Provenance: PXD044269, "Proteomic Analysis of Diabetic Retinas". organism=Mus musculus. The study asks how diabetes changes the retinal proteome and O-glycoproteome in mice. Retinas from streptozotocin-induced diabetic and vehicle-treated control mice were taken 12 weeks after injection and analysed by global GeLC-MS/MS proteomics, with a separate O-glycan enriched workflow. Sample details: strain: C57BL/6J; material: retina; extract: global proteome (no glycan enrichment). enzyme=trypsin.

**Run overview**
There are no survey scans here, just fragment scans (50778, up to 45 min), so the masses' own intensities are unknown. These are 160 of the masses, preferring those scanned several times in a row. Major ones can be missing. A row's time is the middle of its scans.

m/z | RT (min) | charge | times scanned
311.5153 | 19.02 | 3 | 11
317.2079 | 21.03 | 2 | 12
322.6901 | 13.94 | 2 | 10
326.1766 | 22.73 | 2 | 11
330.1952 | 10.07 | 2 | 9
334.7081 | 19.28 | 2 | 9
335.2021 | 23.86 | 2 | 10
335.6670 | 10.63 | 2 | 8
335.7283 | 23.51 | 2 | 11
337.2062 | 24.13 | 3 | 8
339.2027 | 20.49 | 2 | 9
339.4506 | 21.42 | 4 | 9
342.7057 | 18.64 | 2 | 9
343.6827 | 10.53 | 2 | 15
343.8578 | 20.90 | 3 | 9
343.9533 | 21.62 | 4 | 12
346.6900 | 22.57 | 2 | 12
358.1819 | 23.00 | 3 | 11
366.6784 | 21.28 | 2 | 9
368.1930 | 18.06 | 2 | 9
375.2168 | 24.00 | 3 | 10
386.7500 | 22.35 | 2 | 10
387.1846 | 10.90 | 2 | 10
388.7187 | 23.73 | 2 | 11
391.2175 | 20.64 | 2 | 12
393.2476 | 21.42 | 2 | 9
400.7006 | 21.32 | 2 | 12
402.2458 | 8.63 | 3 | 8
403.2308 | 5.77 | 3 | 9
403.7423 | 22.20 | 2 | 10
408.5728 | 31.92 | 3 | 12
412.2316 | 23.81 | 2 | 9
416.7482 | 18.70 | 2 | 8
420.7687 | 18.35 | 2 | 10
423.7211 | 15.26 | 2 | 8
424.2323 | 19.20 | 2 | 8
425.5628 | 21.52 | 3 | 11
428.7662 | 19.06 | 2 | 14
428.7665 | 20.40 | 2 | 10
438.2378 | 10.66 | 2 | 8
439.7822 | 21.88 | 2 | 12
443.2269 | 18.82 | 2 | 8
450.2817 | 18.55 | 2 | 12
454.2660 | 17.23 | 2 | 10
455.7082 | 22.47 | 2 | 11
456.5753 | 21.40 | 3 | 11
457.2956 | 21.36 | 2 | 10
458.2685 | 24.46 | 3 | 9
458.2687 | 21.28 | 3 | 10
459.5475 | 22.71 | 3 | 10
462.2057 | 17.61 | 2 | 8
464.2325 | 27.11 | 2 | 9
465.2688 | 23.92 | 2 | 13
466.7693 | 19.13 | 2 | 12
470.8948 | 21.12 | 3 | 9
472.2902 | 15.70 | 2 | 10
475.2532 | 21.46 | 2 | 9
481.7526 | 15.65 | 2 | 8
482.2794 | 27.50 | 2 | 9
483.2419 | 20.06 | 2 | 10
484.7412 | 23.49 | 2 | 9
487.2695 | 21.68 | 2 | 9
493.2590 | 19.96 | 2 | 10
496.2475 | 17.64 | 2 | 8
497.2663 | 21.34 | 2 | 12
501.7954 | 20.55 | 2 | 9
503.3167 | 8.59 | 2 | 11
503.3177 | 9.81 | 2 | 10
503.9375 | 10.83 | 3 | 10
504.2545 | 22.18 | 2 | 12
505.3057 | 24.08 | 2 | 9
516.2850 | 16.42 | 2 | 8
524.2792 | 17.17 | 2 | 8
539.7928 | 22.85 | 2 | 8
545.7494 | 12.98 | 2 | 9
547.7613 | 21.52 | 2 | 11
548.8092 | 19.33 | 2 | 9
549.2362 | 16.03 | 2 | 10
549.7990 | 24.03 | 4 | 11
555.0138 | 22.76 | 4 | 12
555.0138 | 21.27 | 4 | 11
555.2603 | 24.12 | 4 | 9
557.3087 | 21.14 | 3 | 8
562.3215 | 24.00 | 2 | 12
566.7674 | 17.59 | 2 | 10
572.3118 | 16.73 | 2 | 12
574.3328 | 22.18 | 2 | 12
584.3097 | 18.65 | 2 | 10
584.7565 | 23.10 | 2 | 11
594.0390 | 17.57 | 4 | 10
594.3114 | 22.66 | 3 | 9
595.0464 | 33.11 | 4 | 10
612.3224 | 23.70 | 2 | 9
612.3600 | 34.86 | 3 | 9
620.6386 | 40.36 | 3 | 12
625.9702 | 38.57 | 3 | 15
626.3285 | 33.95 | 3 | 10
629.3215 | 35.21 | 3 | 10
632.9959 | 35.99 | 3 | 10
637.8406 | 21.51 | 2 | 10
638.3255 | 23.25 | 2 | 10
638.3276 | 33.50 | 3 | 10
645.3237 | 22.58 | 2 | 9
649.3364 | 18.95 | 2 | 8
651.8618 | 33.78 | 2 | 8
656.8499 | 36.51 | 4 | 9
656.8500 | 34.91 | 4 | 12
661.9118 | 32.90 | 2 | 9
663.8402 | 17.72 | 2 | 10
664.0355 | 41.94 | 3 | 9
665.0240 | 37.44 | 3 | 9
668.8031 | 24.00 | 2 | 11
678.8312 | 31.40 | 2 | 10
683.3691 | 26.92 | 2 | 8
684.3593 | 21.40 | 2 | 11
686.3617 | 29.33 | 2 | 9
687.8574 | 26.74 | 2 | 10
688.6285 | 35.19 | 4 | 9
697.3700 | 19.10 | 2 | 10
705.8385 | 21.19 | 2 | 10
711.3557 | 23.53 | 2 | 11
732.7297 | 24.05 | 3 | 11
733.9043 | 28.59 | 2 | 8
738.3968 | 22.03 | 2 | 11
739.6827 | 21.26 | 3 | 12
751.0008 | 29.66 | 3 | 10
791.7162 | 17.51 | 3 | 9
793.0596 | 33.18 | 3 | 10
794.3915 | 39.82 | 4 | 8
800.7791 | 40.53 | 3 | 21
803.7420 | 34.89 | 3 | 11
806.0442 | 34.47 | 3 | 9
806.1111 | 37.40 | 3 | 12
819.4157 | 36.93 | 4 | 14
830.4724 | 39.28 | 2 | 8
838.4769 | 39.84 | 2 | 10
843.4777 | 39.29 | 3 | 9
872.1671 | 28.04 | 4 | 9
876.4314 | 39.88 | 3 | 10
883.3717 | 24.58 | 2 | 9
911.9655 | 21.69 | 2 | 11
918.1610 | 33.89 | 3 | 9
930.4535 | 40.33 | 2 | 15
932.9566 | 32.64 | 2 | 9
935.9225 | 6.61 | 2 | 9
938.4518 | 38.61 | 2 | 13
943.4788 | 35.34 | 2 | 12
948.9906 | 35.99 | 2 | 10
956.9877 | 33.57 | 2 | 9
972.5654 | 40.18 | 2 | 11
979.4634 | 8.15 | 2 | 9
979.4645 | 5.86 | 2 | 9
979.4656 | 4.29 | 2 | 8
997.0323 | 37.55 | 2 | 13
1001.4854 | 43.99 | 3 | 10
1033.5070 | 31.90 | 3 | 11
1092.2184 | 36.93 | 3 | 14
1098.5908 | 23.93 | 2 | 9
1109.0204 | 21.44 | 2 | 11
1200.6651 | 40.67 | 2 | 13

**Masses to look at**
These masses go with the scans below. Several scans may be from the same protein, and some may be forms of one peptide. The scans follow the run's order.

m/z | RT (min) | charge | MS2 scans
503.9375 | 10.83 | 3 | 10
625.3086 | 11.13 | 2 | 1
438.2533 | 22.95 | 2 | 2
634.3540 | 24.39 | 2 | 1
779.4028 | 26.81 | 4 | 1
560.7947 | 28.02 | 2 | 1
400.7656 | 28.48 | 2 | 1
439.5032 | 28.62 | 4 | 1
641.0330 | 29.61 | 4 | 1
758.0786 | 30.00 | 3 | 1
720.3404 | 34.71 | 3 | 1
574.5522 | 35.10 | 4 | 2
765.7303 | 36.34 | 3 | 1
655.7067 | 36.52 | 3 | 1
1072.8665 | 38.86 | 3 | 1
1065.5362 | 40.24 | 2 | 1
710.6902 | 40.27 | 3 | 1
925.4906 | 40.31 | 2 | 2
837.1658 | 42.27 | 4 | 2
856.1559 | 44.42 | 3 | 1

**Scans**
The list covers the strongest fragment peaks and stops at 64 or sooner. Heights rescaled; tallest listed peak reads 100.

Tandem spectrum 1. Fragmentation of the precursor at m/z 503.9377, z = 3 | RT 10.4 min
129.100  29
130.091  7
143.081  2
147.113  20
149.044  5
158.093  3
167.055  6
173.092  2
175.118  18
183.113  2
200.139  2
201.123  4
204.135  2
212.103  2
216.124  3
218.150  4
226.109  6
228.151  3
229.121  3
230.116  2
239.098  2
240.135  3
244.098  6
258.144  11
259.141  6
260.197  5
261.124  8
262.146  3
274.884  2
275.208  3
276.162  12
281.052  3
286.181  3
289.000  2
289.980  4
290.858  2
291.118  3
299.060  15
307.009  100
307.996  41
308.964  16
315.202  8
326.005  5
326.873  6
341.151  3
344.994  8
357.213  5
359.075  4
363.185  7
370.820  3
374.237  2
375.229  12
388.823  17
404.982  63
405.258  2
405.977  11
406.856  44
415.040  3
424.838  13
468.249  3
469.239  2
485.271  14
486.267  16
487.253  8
Candidates, best first: no confident match

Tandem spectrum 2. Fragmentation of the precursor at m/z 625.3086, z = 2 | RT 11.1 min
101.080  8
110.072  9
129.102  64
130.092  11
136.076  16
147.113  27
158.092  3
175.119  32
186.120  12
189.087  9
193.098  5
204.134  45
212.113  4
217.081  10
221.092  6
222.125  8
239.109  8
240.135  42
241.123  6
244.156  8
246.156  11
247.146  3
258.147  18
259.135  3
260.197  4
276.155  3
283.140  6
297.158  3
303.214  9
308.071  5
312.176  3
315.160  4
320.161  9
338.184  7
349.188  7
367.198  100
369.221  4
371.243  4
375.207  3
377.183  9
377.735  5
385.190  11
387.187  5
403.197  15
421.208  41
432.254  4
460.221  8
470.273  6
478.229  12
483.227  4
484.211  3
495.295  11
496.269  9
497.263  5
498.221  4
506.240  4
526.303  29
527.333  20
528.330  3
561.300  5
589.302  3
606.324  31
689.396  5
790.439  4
Candidates, best first: {"SEENTKEEKR": 0.90}
Fragment assignments: 158.09 (y1-NH3); 175.12 (y1); 189.09 (a2); 217.08 (b2); 303.21 (y2); 432.25 (y3); 561.30 (y4); 689.40 (y5); 790.44 (y6)

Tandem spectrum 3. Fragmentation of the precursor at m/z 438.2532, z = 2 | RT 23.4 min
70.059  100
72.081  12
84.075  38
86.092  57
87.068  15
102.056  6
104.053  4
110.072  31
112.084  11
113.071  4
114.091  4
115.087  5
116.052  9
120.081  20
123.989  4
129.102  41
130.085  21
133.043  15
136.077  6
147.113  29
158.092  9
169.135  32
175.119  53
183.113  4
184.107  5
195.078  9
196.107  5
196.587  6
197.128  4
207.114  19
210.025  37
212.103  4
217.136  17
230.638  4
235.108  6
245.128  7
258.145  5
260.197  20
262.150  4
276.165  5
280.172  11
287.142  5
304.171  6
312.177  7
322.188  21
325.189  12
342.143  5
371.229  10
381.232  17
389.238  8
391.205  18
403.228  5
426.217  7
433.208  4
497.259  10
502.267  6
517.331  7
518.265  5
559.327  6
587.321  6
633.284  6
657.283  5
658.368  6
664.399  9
Candidates, best first: {"NPFKELK": 0.99}
Fragment assignments: 102.06 (imm(E)); 120.08 (imm(F)); 129.10 (y1-H2O); 130.09 (y1-NH3); 147.11 (y1); 184.11 (a2); 195.08 (b2-NH3); 212.10 (b2); 260.20 (y2); 342.14 (b3-NH3); 371.23 (y3-H2O); 381.23 (y6^2); 389.24 (y3); 517.33 (y4); 664.40 (y5)

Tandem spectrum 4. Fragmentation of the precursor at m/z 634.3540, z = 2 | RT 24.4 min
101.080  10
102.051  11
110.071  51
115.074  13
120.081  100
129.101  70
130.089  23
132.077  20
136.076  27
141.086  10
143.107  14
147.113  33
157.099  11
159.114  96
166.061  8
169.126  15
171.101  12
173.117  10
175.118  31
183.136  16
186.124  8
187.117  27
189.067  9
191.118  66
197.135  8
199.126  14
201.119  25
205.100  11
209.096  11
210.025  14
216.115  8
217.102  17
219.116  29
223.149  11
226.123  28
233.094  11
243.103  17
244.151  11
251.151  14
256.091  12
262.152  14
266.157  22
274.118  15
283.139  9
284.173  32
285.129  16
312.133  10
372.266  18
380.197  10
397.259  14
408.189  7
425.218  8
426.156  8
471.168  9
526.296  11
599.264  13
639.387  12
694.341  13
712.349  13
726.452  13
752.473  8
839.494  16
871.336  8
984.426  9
Candidates, best first: {"SVNQSLLELHK": 0.99}
Fragment assignments: 110.07 (imm(H)); 130.09 (y1-NH3); 147.11 (y1); 159.11 (a2); 283.14 (b3-H2O); 284.17 (y2); 380.20 (internal ELH); 397.26 (y3); 526.30 (y4); 639.39 (y5); 752.47 (y6); 839.49 (y7)

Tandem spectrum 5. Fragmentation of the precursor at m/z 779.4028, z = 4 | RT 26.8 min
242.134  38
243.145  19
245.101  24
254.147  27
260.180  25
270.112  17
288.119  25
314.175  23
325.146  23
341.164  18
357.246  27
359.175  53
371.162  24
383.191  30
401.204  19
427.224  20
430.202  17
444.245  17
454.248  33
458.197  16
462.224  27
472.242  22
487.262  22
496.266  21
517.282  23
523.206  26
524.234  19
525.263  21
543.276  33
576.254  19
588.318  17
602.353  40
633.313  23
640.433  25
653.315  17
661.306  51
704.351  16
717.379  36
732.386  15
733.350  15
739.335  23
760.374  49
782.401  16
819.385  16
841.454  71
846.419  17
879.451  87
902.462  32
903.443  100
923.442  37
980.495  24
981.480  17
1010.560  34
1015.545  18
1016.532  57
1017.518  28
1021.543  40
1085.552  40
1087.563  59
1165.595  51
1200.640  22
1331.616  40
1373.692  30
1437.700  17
Candidates, best first: {"ALSDHHVYLEGTLLKPNM[Oxidation]VTPGHAC[Carbamidomethyl]PIK": 0.90}
Fragment assignments: 254.15 (b3-H2O); 288.12 (internal EGT); 357.25 (y3); 383.19 (y7-NH3^2); 401.20 (internal LEGT); 462.22 (b8^2); 517.28 (y4); 523.21 (internal PGHAC[Carbamidomethyl]); 588.32 (y5); 633.31 (a6); 653.32 (b12-H2O^2); 661.31 (b6); 760.37 (b7); 782.40 (y7); 879.45 (y8); 923.44 (b8); 980.50 (y9); 1087.56 (y20-H2O^2); 1373.69 (y13-CH4SO); 1437.70 (y13)
Probable co-eluting peptide: ASAELALGENNEVLK (2+, m/z 779.41): 472.24 (b5); 543.28 (b6); 602.35 (y5); 902.46 (y8); 1015.55 (y9)

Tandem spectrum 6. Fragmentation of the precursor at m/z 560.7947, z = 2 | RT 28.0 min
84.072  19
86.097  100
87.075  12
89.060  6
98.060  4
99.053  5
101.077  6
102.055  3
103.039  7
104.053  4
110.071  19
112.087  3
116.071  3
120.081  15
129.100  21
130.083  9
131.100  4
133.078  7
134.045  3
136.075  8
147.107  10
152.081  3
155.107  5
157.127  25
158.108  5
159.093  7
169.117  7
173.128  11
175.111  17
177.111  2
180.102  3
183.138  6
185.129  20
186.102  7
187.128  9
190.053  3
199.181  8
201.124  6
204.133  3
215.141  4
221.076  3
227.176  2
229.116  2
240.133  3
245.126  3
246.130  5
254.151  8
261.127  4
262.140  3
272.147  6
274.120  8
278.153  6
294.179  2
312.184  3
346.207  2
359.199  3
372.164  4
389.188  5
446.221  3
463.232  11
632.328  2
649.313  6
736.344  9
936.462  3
Candidates, best first: {"IASLSWGQMK": 0.99}
Fragment assignments: 86.10 (imm(L/I)); 104.05 (imm(M)); 159.09 (imm(W)); 185.13 (b2); 254.15 (b3-H2O); 261.13 (y2-NH3); 278.15 (y2); 372.16 (internal WGQ); 389.19 (y3-NH3); 463.23 (y4); 649.31 (y5); 736.34 (y6); 936.46 (y8)

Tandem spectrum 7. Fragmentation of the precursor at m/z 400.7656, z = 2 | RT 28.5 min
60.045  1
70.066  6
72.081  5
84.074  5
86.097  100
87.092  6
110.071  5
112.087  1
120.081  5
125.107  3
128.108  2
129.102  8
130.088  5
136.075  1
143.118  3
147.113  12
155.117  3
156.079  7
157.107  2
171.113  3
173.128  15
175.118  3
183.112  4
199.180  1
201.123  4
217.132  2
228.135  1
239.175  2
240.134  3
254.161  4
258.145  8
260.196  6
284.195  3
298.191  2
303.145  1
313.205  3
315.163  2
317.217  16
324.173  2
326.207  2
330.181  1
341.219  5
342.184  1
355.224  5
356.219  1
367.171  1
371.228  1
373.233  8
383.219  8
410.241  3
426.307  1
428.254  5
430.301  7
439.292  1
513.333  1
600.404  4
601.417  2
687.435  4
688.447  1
Candidates, best first: {"LSGLLGLK": 0.99}
Fragment assignments: 60.05 (imm(S)); 86.10 (imm(L/I)); 129.10 (y1-H2O); 130.09 (y1-NH3); 143.12 (internal GL-CO); 147.11 (y1); 171.11 (internal GL); 173.13 (a2); 183.11 (b2-H2O); 201.12 (b2); 240.13 (b3-H2O); 258.15 (b3); 260.20 (y2); 284.20 (internal GLL); 317.22 (y3); 341.22 (internal GLLG); 371.23 (b4); 430.30 (y4); 600.40 (y6); 687.44 (y7)

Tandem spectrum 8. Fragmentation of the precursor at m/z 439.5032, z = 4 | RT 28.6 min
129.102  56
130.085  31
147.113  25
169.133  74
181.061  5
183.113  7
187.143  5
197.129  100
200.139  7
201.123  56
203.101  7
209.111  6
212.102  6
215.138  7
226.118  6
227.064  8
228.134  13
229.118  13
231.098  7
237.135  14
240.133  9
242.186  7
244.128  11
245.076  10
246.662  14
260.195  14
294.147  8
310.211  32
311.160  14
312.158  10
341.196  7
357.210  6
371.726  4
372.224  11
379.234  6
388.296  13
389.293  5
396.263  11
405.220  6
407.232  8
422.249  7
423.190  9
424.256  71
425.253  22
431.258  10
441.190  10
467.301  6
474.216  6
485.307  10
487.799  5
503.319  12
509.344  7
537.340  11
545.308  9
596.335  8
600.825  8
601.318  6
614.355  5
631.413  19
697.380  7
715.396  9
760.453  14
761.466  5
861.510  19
Candidates, best first: {"PVINIEDLTEKDKLK": 0.99}
Fragment assignments: 129.10 (y1-H2O); 130.09 (y1-NH3); 147.11 (y1); 169.13 (a2); 187.14 (internal LT-CO); 197.13 (b2); 200.14 (internal IN-CO); 201.12 (internal DL-CO); 203.10 (internal TE-CO); 215.14 (internal LT); 227.06 (internal ED-H2O); 228.13 (internal IN); 229.12 (internal DL); 231.10 (internal TE); 242.19 (y2-H2O); 244.13 (internal KD); 245.08 (internal ED); 260.20 (y2); 310.21 (b3); 371.73 (y6-H2O^2); 372.22 (y6-NH3^2); 388.30 (y3); 396.26 (a4); 407.23 (b4-NH3); 422.25 (y7-H2O^2); 424.26 (b4); 431.26 (y7^2); 474.22 (internal TEKD); 485.31 (y4-H2O); 487.80 (y8^2); 503.32 (y4); 509.34 (a5); 537.34 (b5); 545.31 (y9^2); 600.83 (y10-H2O^2); 601.32 (y10-NH3^2); 631.41 (y5); 760.45 (y6); 861.51 (y7)

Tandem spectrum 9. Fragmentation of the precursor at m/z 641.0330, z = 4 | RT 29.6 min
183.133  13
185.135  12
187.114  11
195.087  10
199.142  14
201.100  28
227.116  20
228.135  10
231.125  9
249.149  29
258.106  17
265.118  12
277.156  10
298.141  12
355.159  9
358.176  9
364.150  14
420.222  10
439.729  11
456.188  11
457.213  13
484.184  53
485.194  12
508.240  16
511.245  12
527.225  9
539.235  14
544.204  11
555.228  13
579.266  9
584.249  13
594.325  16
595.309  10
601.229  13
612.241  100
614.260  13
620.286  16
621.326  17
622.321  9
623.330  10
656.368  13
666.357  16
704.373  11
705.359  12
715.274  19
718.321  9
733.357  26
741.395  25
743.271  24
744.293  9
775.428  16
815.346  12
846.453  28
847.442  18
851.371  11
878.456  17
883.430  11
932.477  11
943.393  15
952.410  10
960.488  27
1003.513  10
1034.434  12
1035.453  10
Candidates, best first: {"M[Oxidation]GAPE[Dehydrated]AGMAEYLFDKHTLGHGDES": 0.20, "M[Oxidation]GAPEAGMAEYLFD[Dehydrated]KHTLGHGDES": 0.10}
Fragment assignments (first sequence): 364.15 (internal AEY); 456.19 (a5); 484.18 (b5); 527.23 (a6); 544.20 (y5); 555.23 (b6); 584.25 (a7); 601.23 (y6); 612.24 (b7); 743.27 (b8); 815.35 (y8); 952.41 (y9)

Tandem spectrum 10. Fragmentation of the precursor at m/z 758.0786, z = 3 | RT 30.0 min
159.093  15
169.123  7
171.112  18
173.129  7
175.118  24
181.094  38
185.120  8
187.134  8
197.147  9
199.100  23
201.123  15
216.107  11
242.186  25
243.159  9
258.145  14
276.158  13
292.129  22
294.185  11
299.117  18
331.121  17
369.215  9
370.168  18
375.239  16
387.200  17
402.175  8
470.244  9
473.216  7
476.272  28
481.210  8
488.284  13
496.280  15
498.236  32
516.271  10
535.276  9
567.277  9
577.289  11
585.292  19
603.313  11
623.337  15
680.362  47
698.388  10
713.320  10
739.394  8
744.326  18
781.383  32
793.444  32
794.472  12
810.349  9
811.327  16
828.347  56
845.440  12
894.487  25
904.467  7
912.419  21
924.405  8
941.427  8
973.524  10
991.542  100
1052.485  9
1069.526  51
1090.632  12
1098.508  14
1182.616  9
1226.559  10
Candidates, best first: {"LKPSNAQSQDIVPTIGFSIEK": 0.99}
Fragment assignments: 242.19 (b2); 258.15 (y2-H2O); 276.16 (y2); 292.13 (internal GFS); 369.22 (internal PTIG); 476.27 (y4); 496.28 (y9^2); 535.28 (b10^2); 603.31 (internal PTIGFS); 623.34 (y5); 680.36 (y6); 793.44 (y7); 894.49 (y8); 973.52 (y9-H2O); 991.54 (y9); 1052.49 (b10-NH3); 1069.53 (b10); 1090.63 (y10); 1182.62 (b11)

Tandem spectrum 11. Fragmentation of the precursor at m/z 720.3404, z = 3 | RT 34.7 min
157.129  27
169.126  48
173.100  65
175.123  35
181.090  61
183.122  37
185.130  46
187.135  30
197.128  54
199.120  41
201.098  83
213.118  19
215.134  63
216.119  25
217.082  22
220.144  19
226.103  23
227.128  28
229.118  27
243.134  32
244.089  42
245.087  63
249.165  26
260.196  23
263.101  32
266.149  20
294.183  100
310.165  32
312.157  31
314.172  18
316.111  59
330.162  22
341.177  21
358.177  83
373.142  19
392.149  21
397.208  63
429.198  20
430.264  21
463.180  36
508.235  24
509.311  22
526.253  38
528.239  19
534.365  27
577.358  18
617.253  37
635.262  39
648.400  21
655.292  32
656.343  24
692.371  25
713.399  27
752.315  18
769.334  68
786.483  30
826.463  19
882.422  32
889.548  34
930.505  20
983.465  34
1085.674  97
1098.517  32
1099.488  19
Candidates, best first: {"TAFDEAIAELDTLNEESYK": 0.90}
Fragment assignments: 397.21 (y3); 508.24 (y4-H2O); 526.25 (y4); 617.25 (b6-H2O); 635.26 (b6); 655.29 (y5); 752.32 (y6-NH3); 769.33 (y6); 882.42 (y7); 983.47 (y8)

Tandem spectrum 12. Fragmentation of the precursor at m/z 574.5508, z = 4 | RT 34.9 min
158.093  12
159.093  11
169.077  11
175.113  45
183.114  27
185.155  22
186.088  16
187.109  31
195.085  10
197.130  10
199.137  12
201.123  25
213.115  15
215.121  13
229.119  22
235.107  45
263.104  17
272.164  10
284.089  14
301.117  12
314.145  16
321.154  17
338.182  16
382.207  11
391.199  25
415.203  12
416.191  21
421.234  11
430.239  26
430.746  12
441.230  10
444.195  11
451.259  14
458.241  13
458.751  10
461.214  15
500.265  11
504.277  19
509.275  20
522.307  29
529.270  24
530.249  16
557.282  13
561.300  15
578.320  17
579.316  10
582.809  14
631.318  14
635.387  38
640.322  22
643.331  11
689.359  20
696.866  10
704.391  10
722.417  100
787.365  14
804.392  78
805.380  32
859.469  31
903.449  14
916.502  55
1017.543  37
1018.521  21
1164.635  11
Candidates, best first: {"KFDLGQDVIDFTGHSLALYR": 0.99}
Fragment assignments: 158.09 (y1-NH3); 183.11 (internal SL-H2O); 186.09 (internal GQ); 195.09 (internal GH); 201.12 (internal SL); 229.12 (internal DL); 321.15 (y2-NH3); 338.18 (y2); 391.20 (b3); 421.23 (y7-H2O^2); 430.24 (y7^2); 451.26 (y3); 458.75 (y8^2); 500.27 (b9-NH3^2); 504.28 (b4); 509.28 (y9^2); 522.31 (y4); 557.28 (b10-H2O^2); 561.30 (b5); 582.81 (y10^2); 631.32 (b11-NH3^2); 635.39 (y5); 640.32 (y11^2); 689.36 (b6); 696.87 (y12^2); 722.42 (y6); 787.37 (b7-NH3); 804.39 (b7); 859.47 (y7); 903.45 (b8); 916.50 (y8); 1017.54 (y9); 1164.64 (y10)

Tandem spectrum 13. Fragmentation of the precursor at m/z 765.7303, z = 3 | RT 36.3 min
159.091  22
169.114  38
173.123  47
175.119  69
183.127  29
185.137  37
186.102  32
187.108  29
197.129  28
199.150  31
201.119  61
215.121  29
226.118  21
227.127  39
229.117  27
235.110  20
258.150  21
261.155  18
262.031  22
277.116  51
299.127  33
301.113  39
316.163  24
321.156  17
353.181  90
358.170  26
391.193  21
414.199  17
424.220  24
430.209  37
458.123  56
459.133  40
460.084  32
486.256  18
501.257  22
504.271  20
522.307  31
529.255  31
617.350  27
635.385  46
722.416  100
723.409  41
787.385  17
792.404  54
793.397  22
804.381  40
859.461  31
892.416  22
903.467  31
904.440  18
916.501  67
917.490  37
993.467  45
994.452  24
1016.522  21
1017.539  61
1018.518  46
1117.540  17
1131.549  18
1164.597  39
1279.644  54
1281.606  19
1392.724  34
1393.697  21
Same neutral mass as scan 12, in a different charge state. Shared peaks include scan 12's b3, b7, b8, y4, y5, y6, y8 and y9.
Candidates, best first: {"KFDLGQDVIDFTGHSLALYR": 0.99}
Fragment assignments: 175.12 (y1); 301.11 (internal GQD); 321.16 (y2-NH3); 391.19 (b3); 414.20 (internal DLGQ); 522.31 (y4); 635.39 (y5); 722.42 (y6); 787.39 (b14^2); 804.38 (b7); 903.47 (b8); 916.50 (y8); 1016.52 (b9); 1017.54 (y9); 1131.55 (b10); 1164.60 (y10); 1279.64 (y11); 1392.72 (y12)

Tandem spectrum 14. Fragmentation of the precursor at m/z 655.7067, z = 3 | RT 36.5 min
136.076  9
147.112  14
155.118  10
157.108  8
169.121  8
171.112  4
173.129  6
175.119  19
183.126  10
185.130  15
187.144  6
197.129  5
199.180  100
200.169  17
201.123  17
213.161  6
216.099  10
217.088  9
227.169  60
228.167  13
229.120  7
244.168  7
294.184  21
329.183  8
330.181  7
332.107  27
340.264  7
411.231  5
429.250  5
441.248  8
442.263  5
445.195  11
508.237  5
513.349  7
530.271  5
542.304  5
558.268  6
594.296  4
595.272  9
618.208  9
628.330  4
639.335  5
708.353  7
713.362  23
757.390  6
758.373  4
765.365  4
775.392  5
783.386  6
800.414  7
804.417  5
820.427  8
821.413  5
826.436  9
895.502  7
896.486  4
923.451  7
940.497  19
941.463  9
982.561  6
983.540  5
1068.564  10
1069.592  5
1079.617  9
Candidates, best first: {"ILLISEDLKNIGNTFFK": 0.99}
Fragment assignments: 147.11 (y1); 199.18 (a2); 294.18 (y2); 332.11 (internal SED); 340.26 (b3); 441.25 (y3); 445.20 (internal ISED); 542.30 (y4); 713.36 (y6); 804.42 (y14-H2O^2); 826.44 (y7); 923.45 (y8-NH3); 940.50 (y8); 1068.56 (y9)

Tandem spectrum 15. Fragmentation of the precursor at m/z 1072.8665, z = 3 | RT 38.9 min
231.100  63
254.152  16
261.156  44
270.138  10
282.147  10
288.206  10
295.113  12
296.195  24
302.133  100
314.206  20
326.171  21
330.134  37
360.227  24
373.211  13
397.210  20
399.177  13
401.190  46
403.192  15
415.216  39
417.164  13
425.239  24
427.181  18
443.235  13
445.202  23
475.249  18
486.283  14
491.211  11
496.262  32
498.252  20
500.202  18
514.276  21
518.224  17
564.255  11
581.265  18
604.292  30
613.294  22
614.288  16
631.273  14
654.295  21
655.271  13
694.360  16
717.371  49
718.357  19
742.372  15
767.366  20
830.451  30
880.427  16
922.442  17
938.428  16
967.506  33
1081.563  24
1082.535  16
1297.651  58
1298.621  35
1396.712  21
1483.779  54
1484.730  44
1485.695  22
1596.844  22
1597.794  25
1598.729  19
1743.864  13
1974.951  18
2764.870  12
Candidates, best first: {"VLTEAVDDITSVDDFLSVSENHILEDVNK": 0.99}
Fragment assignments: 261.16 (y2); 296.20 (b3-H2O); 302.13 (internal TEA); 314.21 (b3); 360.23 (y3); 415.22 (internal LTEA); 425.24 (b4-H2O); 475.25 (y4); 491.21 (internal DDFL); 604.29 (y5); 717.37 (y6); 742.37 (y13^2); 830.45 (y7); 967.51 (y8); 1081.56 (y9); 1297.65 (y11); 1298.62 (b24-NH3^2); 1396.71 (y12); 1596.84 (y14); 1743.86 (y15)

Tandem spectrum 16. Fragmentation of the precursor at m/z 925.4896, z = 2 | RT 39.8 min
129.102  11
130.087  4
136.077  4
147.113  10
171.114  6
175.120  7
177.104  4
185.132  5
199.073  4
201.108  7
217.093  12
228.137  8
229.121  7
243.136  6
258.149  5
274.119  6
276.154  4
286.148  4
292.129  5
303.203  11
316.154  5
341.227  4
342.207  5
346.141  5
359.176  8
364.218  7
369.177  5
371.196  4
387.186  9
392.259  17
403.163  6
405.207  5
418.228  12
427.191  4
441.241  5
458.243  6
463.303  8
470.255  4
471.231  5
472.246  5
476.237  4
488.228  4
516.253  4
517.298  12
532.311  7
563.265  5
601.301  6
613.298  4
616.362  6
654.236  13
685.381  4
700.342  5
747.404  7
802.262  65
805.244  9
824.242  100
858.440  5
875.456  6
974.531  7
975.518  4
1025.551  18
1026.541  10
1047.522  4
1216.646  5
Candidates, best first: no reliable match
Some peaks fit a peptide that may have been co-isolated: LGFSEVELVQMVVDGVK (2+, m/z 924.99): 147.11 (y1); 171.11 (b2); 303.20 (y3); 418.23 (y4); 517.30 (y5); 616.36 (y6); 747.40 (y7); 875.46 (b8); 974.53 (y9)

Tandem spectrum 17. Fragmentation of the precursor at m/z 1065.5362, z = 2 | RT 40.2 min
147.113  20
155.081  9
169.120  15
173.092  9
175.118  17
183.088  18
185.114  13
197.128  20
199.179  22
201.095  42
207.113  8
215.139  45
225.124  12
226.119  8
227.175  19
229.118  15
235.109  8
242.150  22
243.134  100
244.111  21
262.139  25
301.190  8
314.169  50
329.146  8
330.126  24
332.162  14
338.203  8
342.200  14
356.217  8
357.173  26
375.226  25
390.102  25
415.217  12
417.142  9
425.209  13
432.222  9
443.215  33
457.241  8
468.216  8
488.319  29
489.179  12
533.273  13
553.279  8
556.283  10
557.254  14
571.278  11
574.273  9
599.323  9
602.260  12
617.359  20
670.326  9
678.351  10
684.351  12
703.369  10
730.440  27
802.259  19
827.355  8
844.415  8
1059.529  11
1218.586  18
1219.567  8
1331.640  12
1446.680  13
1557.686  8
Candidates, best first: {"IEAELQDIC[Carbamidomethyl]NDVLELLDK": 0.99}
Fragment assignments: 147.11 (y1); 215.14 (a2); 225.12 (b2-H2O); 243.13 (b2); 262.14 (y2); 314.17 (b3); 329.15 (internal NDV); 342.20 (internal VLE); 356.22 (internal LEL); 375.23 (y3); 415.22 (a4); 425.21 (b4-H2O); 443.22 (b4); 489.18 (internal C[Carbamidomethyl]NDV); 617.36 (y5); 684.35 (b6); 730.44 (y6); 1218.59 (y10)

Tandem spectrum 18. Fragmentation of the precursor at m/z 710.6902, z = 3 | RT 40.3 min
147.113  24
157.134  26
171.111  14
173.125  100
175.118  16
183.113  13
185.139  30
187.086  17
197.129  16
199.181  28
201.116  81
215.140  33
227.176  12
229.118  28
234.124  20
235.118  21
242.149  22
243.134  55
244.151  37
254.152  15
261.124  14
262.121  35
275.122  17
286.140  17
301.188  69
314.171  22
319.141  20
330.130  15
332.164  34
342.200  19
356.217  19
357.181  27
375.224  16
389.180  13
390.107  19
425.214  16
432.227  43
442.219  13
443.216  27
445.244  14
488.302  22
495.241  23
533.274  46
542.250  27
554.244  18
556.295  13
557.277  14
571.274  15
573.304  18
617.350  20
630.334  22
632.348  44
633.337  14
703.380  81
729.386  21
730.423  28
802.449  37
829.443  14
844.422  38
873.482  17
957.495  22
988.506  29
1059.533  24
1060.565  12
Same neutral mass as scan 17, at another charge and at about the same time. Recurring here: that scan's b2, b3, b4, y1, y3, y5 and y6.
Candidates, best first: {"IEAELQDIC[Carbamidomethyl]NDVLELLDK": 0.99}
Fragment assignments: 147.11 (y1); 215.14 (a2); 243.13 (b2); 314.17 (b3); 375.22 (y3); 443.22 (b4); 488.30 (y4); 556.30 (b5); 617.35 (y5); 730.42 (y6); 844.42 (y14^2)

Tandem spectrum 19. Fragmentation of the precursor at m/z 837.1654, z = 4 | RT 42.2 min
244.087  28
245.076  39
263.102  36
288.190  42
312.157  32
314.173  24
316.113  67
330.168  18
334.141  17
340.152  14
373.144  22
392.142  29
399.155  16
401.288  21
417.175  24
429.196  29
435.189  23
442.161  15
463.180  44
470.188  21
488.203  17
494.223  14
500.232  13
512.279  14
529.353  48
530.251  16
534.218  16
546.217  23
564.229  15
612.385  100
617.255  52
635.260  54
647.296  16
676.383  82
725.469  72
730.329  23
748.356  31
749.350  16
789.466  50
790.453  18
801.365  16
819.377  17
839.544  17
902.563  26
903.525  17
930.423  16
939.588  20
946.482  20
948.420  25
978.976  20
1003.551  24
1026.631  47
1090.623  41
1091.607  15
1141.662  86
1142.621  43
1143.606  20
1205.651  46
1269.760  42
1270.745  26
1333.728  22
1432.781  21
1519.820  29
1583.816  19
Candidates, best first: {"TAFDEAIAELDTLNEESYKDSTLIM[Oxidation]QLLR": 0.99}
Fragment assignments: 312.16 (internal LDT-H2O); 314.17 (internal EAI); 316.11 (internal DEA); 330.17 (internal LDT); 334.14 (internal AFD); 392.14 (internal FDE); 401.29 (y3); 417.18 (b4-H2O); 429.20 (internal DEAI); 435.19 (b4); 463.18 (internal AFDE); 494.22 (internal SYKD); 529.35 (y4); 546.22 (b5-H2O); 564.23 (b5); 612.39 (y5-CH4SO); 617.26 (b6-H2O); 635.26 (b6); 676.38 (y5); 725.47 (y6-CH4SO); 730.33 (b7-H2O); 748.36 (b7); 789.47 (y6); 801.37 (b8-H2O); 819.38 (b8); 902.56 (y7); 930.42 (b9-H2O); 948.42 (b9); 1026.63 (y9-CH4SO); 1090.62 (y9); 1141.66 (y10-CH4SO); 1205.65 (y10); 1269.76 (y11-CH4SO); 1333.73 (y11); 1583.82 (y13)

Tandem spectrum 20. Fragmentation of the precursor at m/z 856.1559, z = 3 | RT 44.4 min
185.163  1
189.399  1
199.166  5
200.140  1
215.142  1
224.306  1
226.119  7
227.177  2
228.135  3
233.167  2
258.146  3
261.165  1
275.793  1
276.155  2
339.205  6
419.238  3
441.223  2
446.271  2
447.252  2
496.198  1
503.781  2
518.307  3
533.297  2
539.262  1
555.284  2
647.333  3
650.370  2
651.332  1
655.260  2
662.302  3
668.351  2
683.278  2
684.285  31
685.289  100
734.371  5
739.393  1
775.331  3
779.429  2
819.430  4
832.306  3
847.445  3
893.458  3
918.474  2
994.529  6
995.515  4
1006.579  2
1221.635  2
Candidates, best first: {"LIPQLPTLENLLNIFISNSGIEK": 0.90}
Fragment assignments: 227.18 (b2); 258.15 (y2-H2O); 276.16 (y2); 533.30 (y5); 647.33 (y6); 734.37 (y7); 847.45 (y8); 994.53 (y9); 1221.64 (y11)

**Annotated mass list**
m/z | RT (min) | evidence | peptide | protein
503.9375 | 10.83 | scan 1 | unassigned | -
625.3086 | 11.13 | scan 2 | SEENTKEEKR | St13
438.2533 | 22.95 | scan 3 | NPFKELK | Gngt1
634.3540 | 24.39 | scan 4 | SVNQSLLELHK | Fth1
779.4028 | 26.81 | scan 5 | ALSDHHVYLEGTLLKPNM[Oxidation]VTPGHAC[Carbamidomethyl]PIK | Aldoc
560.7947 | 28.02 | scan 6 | IASLSWGQMK | Aamdc
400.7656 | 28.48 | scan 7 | LSGLLGLK | Arl6
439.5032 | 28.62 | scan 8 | PVINIEDLTEKDKLK | Gngt1
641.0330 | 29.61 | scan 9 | M[Oxidation]GAPE[Dehydrated]AGMAEYLFDKHTLGHGDES (only a guess) | Fth1, if the peptide is right
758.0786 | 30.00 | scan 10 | LKPSNAQSQDIVPTIGFSIEK | Arl6
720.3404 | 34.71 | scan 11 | TAFDEAIAELDTLNEESYK | Ywhab
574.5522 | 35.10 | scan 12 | KFDLGQDVIDFTGHSLALYR | Gdi2
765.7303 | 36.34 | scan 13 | KFDLGQDVIDFTGHSLALYR | Gdi2
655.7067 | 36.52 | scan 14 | ILLISEDLKNIGNTFFK | Ppid
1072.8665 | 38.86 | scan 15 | VLTEAVDDITSVDDFLSVSENHILEDVNK | Ctnna2
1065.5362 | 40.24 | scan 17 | IEAELQDIC[Carbamidomethyl]NDVLELLDK | Ywhab
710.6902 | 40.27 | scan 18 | IEAELQDIC[Carbamidomethyl]NDVLELLDK | Ywhab
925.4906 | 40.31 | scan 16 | unassigned | -
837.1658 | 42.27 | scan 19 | TAFDEAIAELDTLNEESYKDSTLIM[Oxidation]QLLR | Ywhab
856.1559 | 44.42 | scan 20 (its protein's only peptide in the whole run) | LIPQLPTLENLLNIFISNSGIEK | Rragc (or a close relative) (rests on one peptide)

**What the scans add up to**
- Scans 3 and 8: 2 peptides of Guanine nucleotide-binding protein G(T) subunit gamma-T1 (Gngt1, Q61012). These scans cover residues 2-16 and 62-68 of its 74 residues.
- Scans 7 and 10: 2 peptides of ADP-ribosylation factor-like protein 6 (Arl6, O88848). These scans cover residues 7-14 and 37-57 of its 186 residues.
- Scans 11, 17, 18 and 19: 3 peptides of 14-3-3 protein beta/alpha (Ywhab, Q9CQV8). These scans cover residues 88-105 and 196-224 of its 246 residues.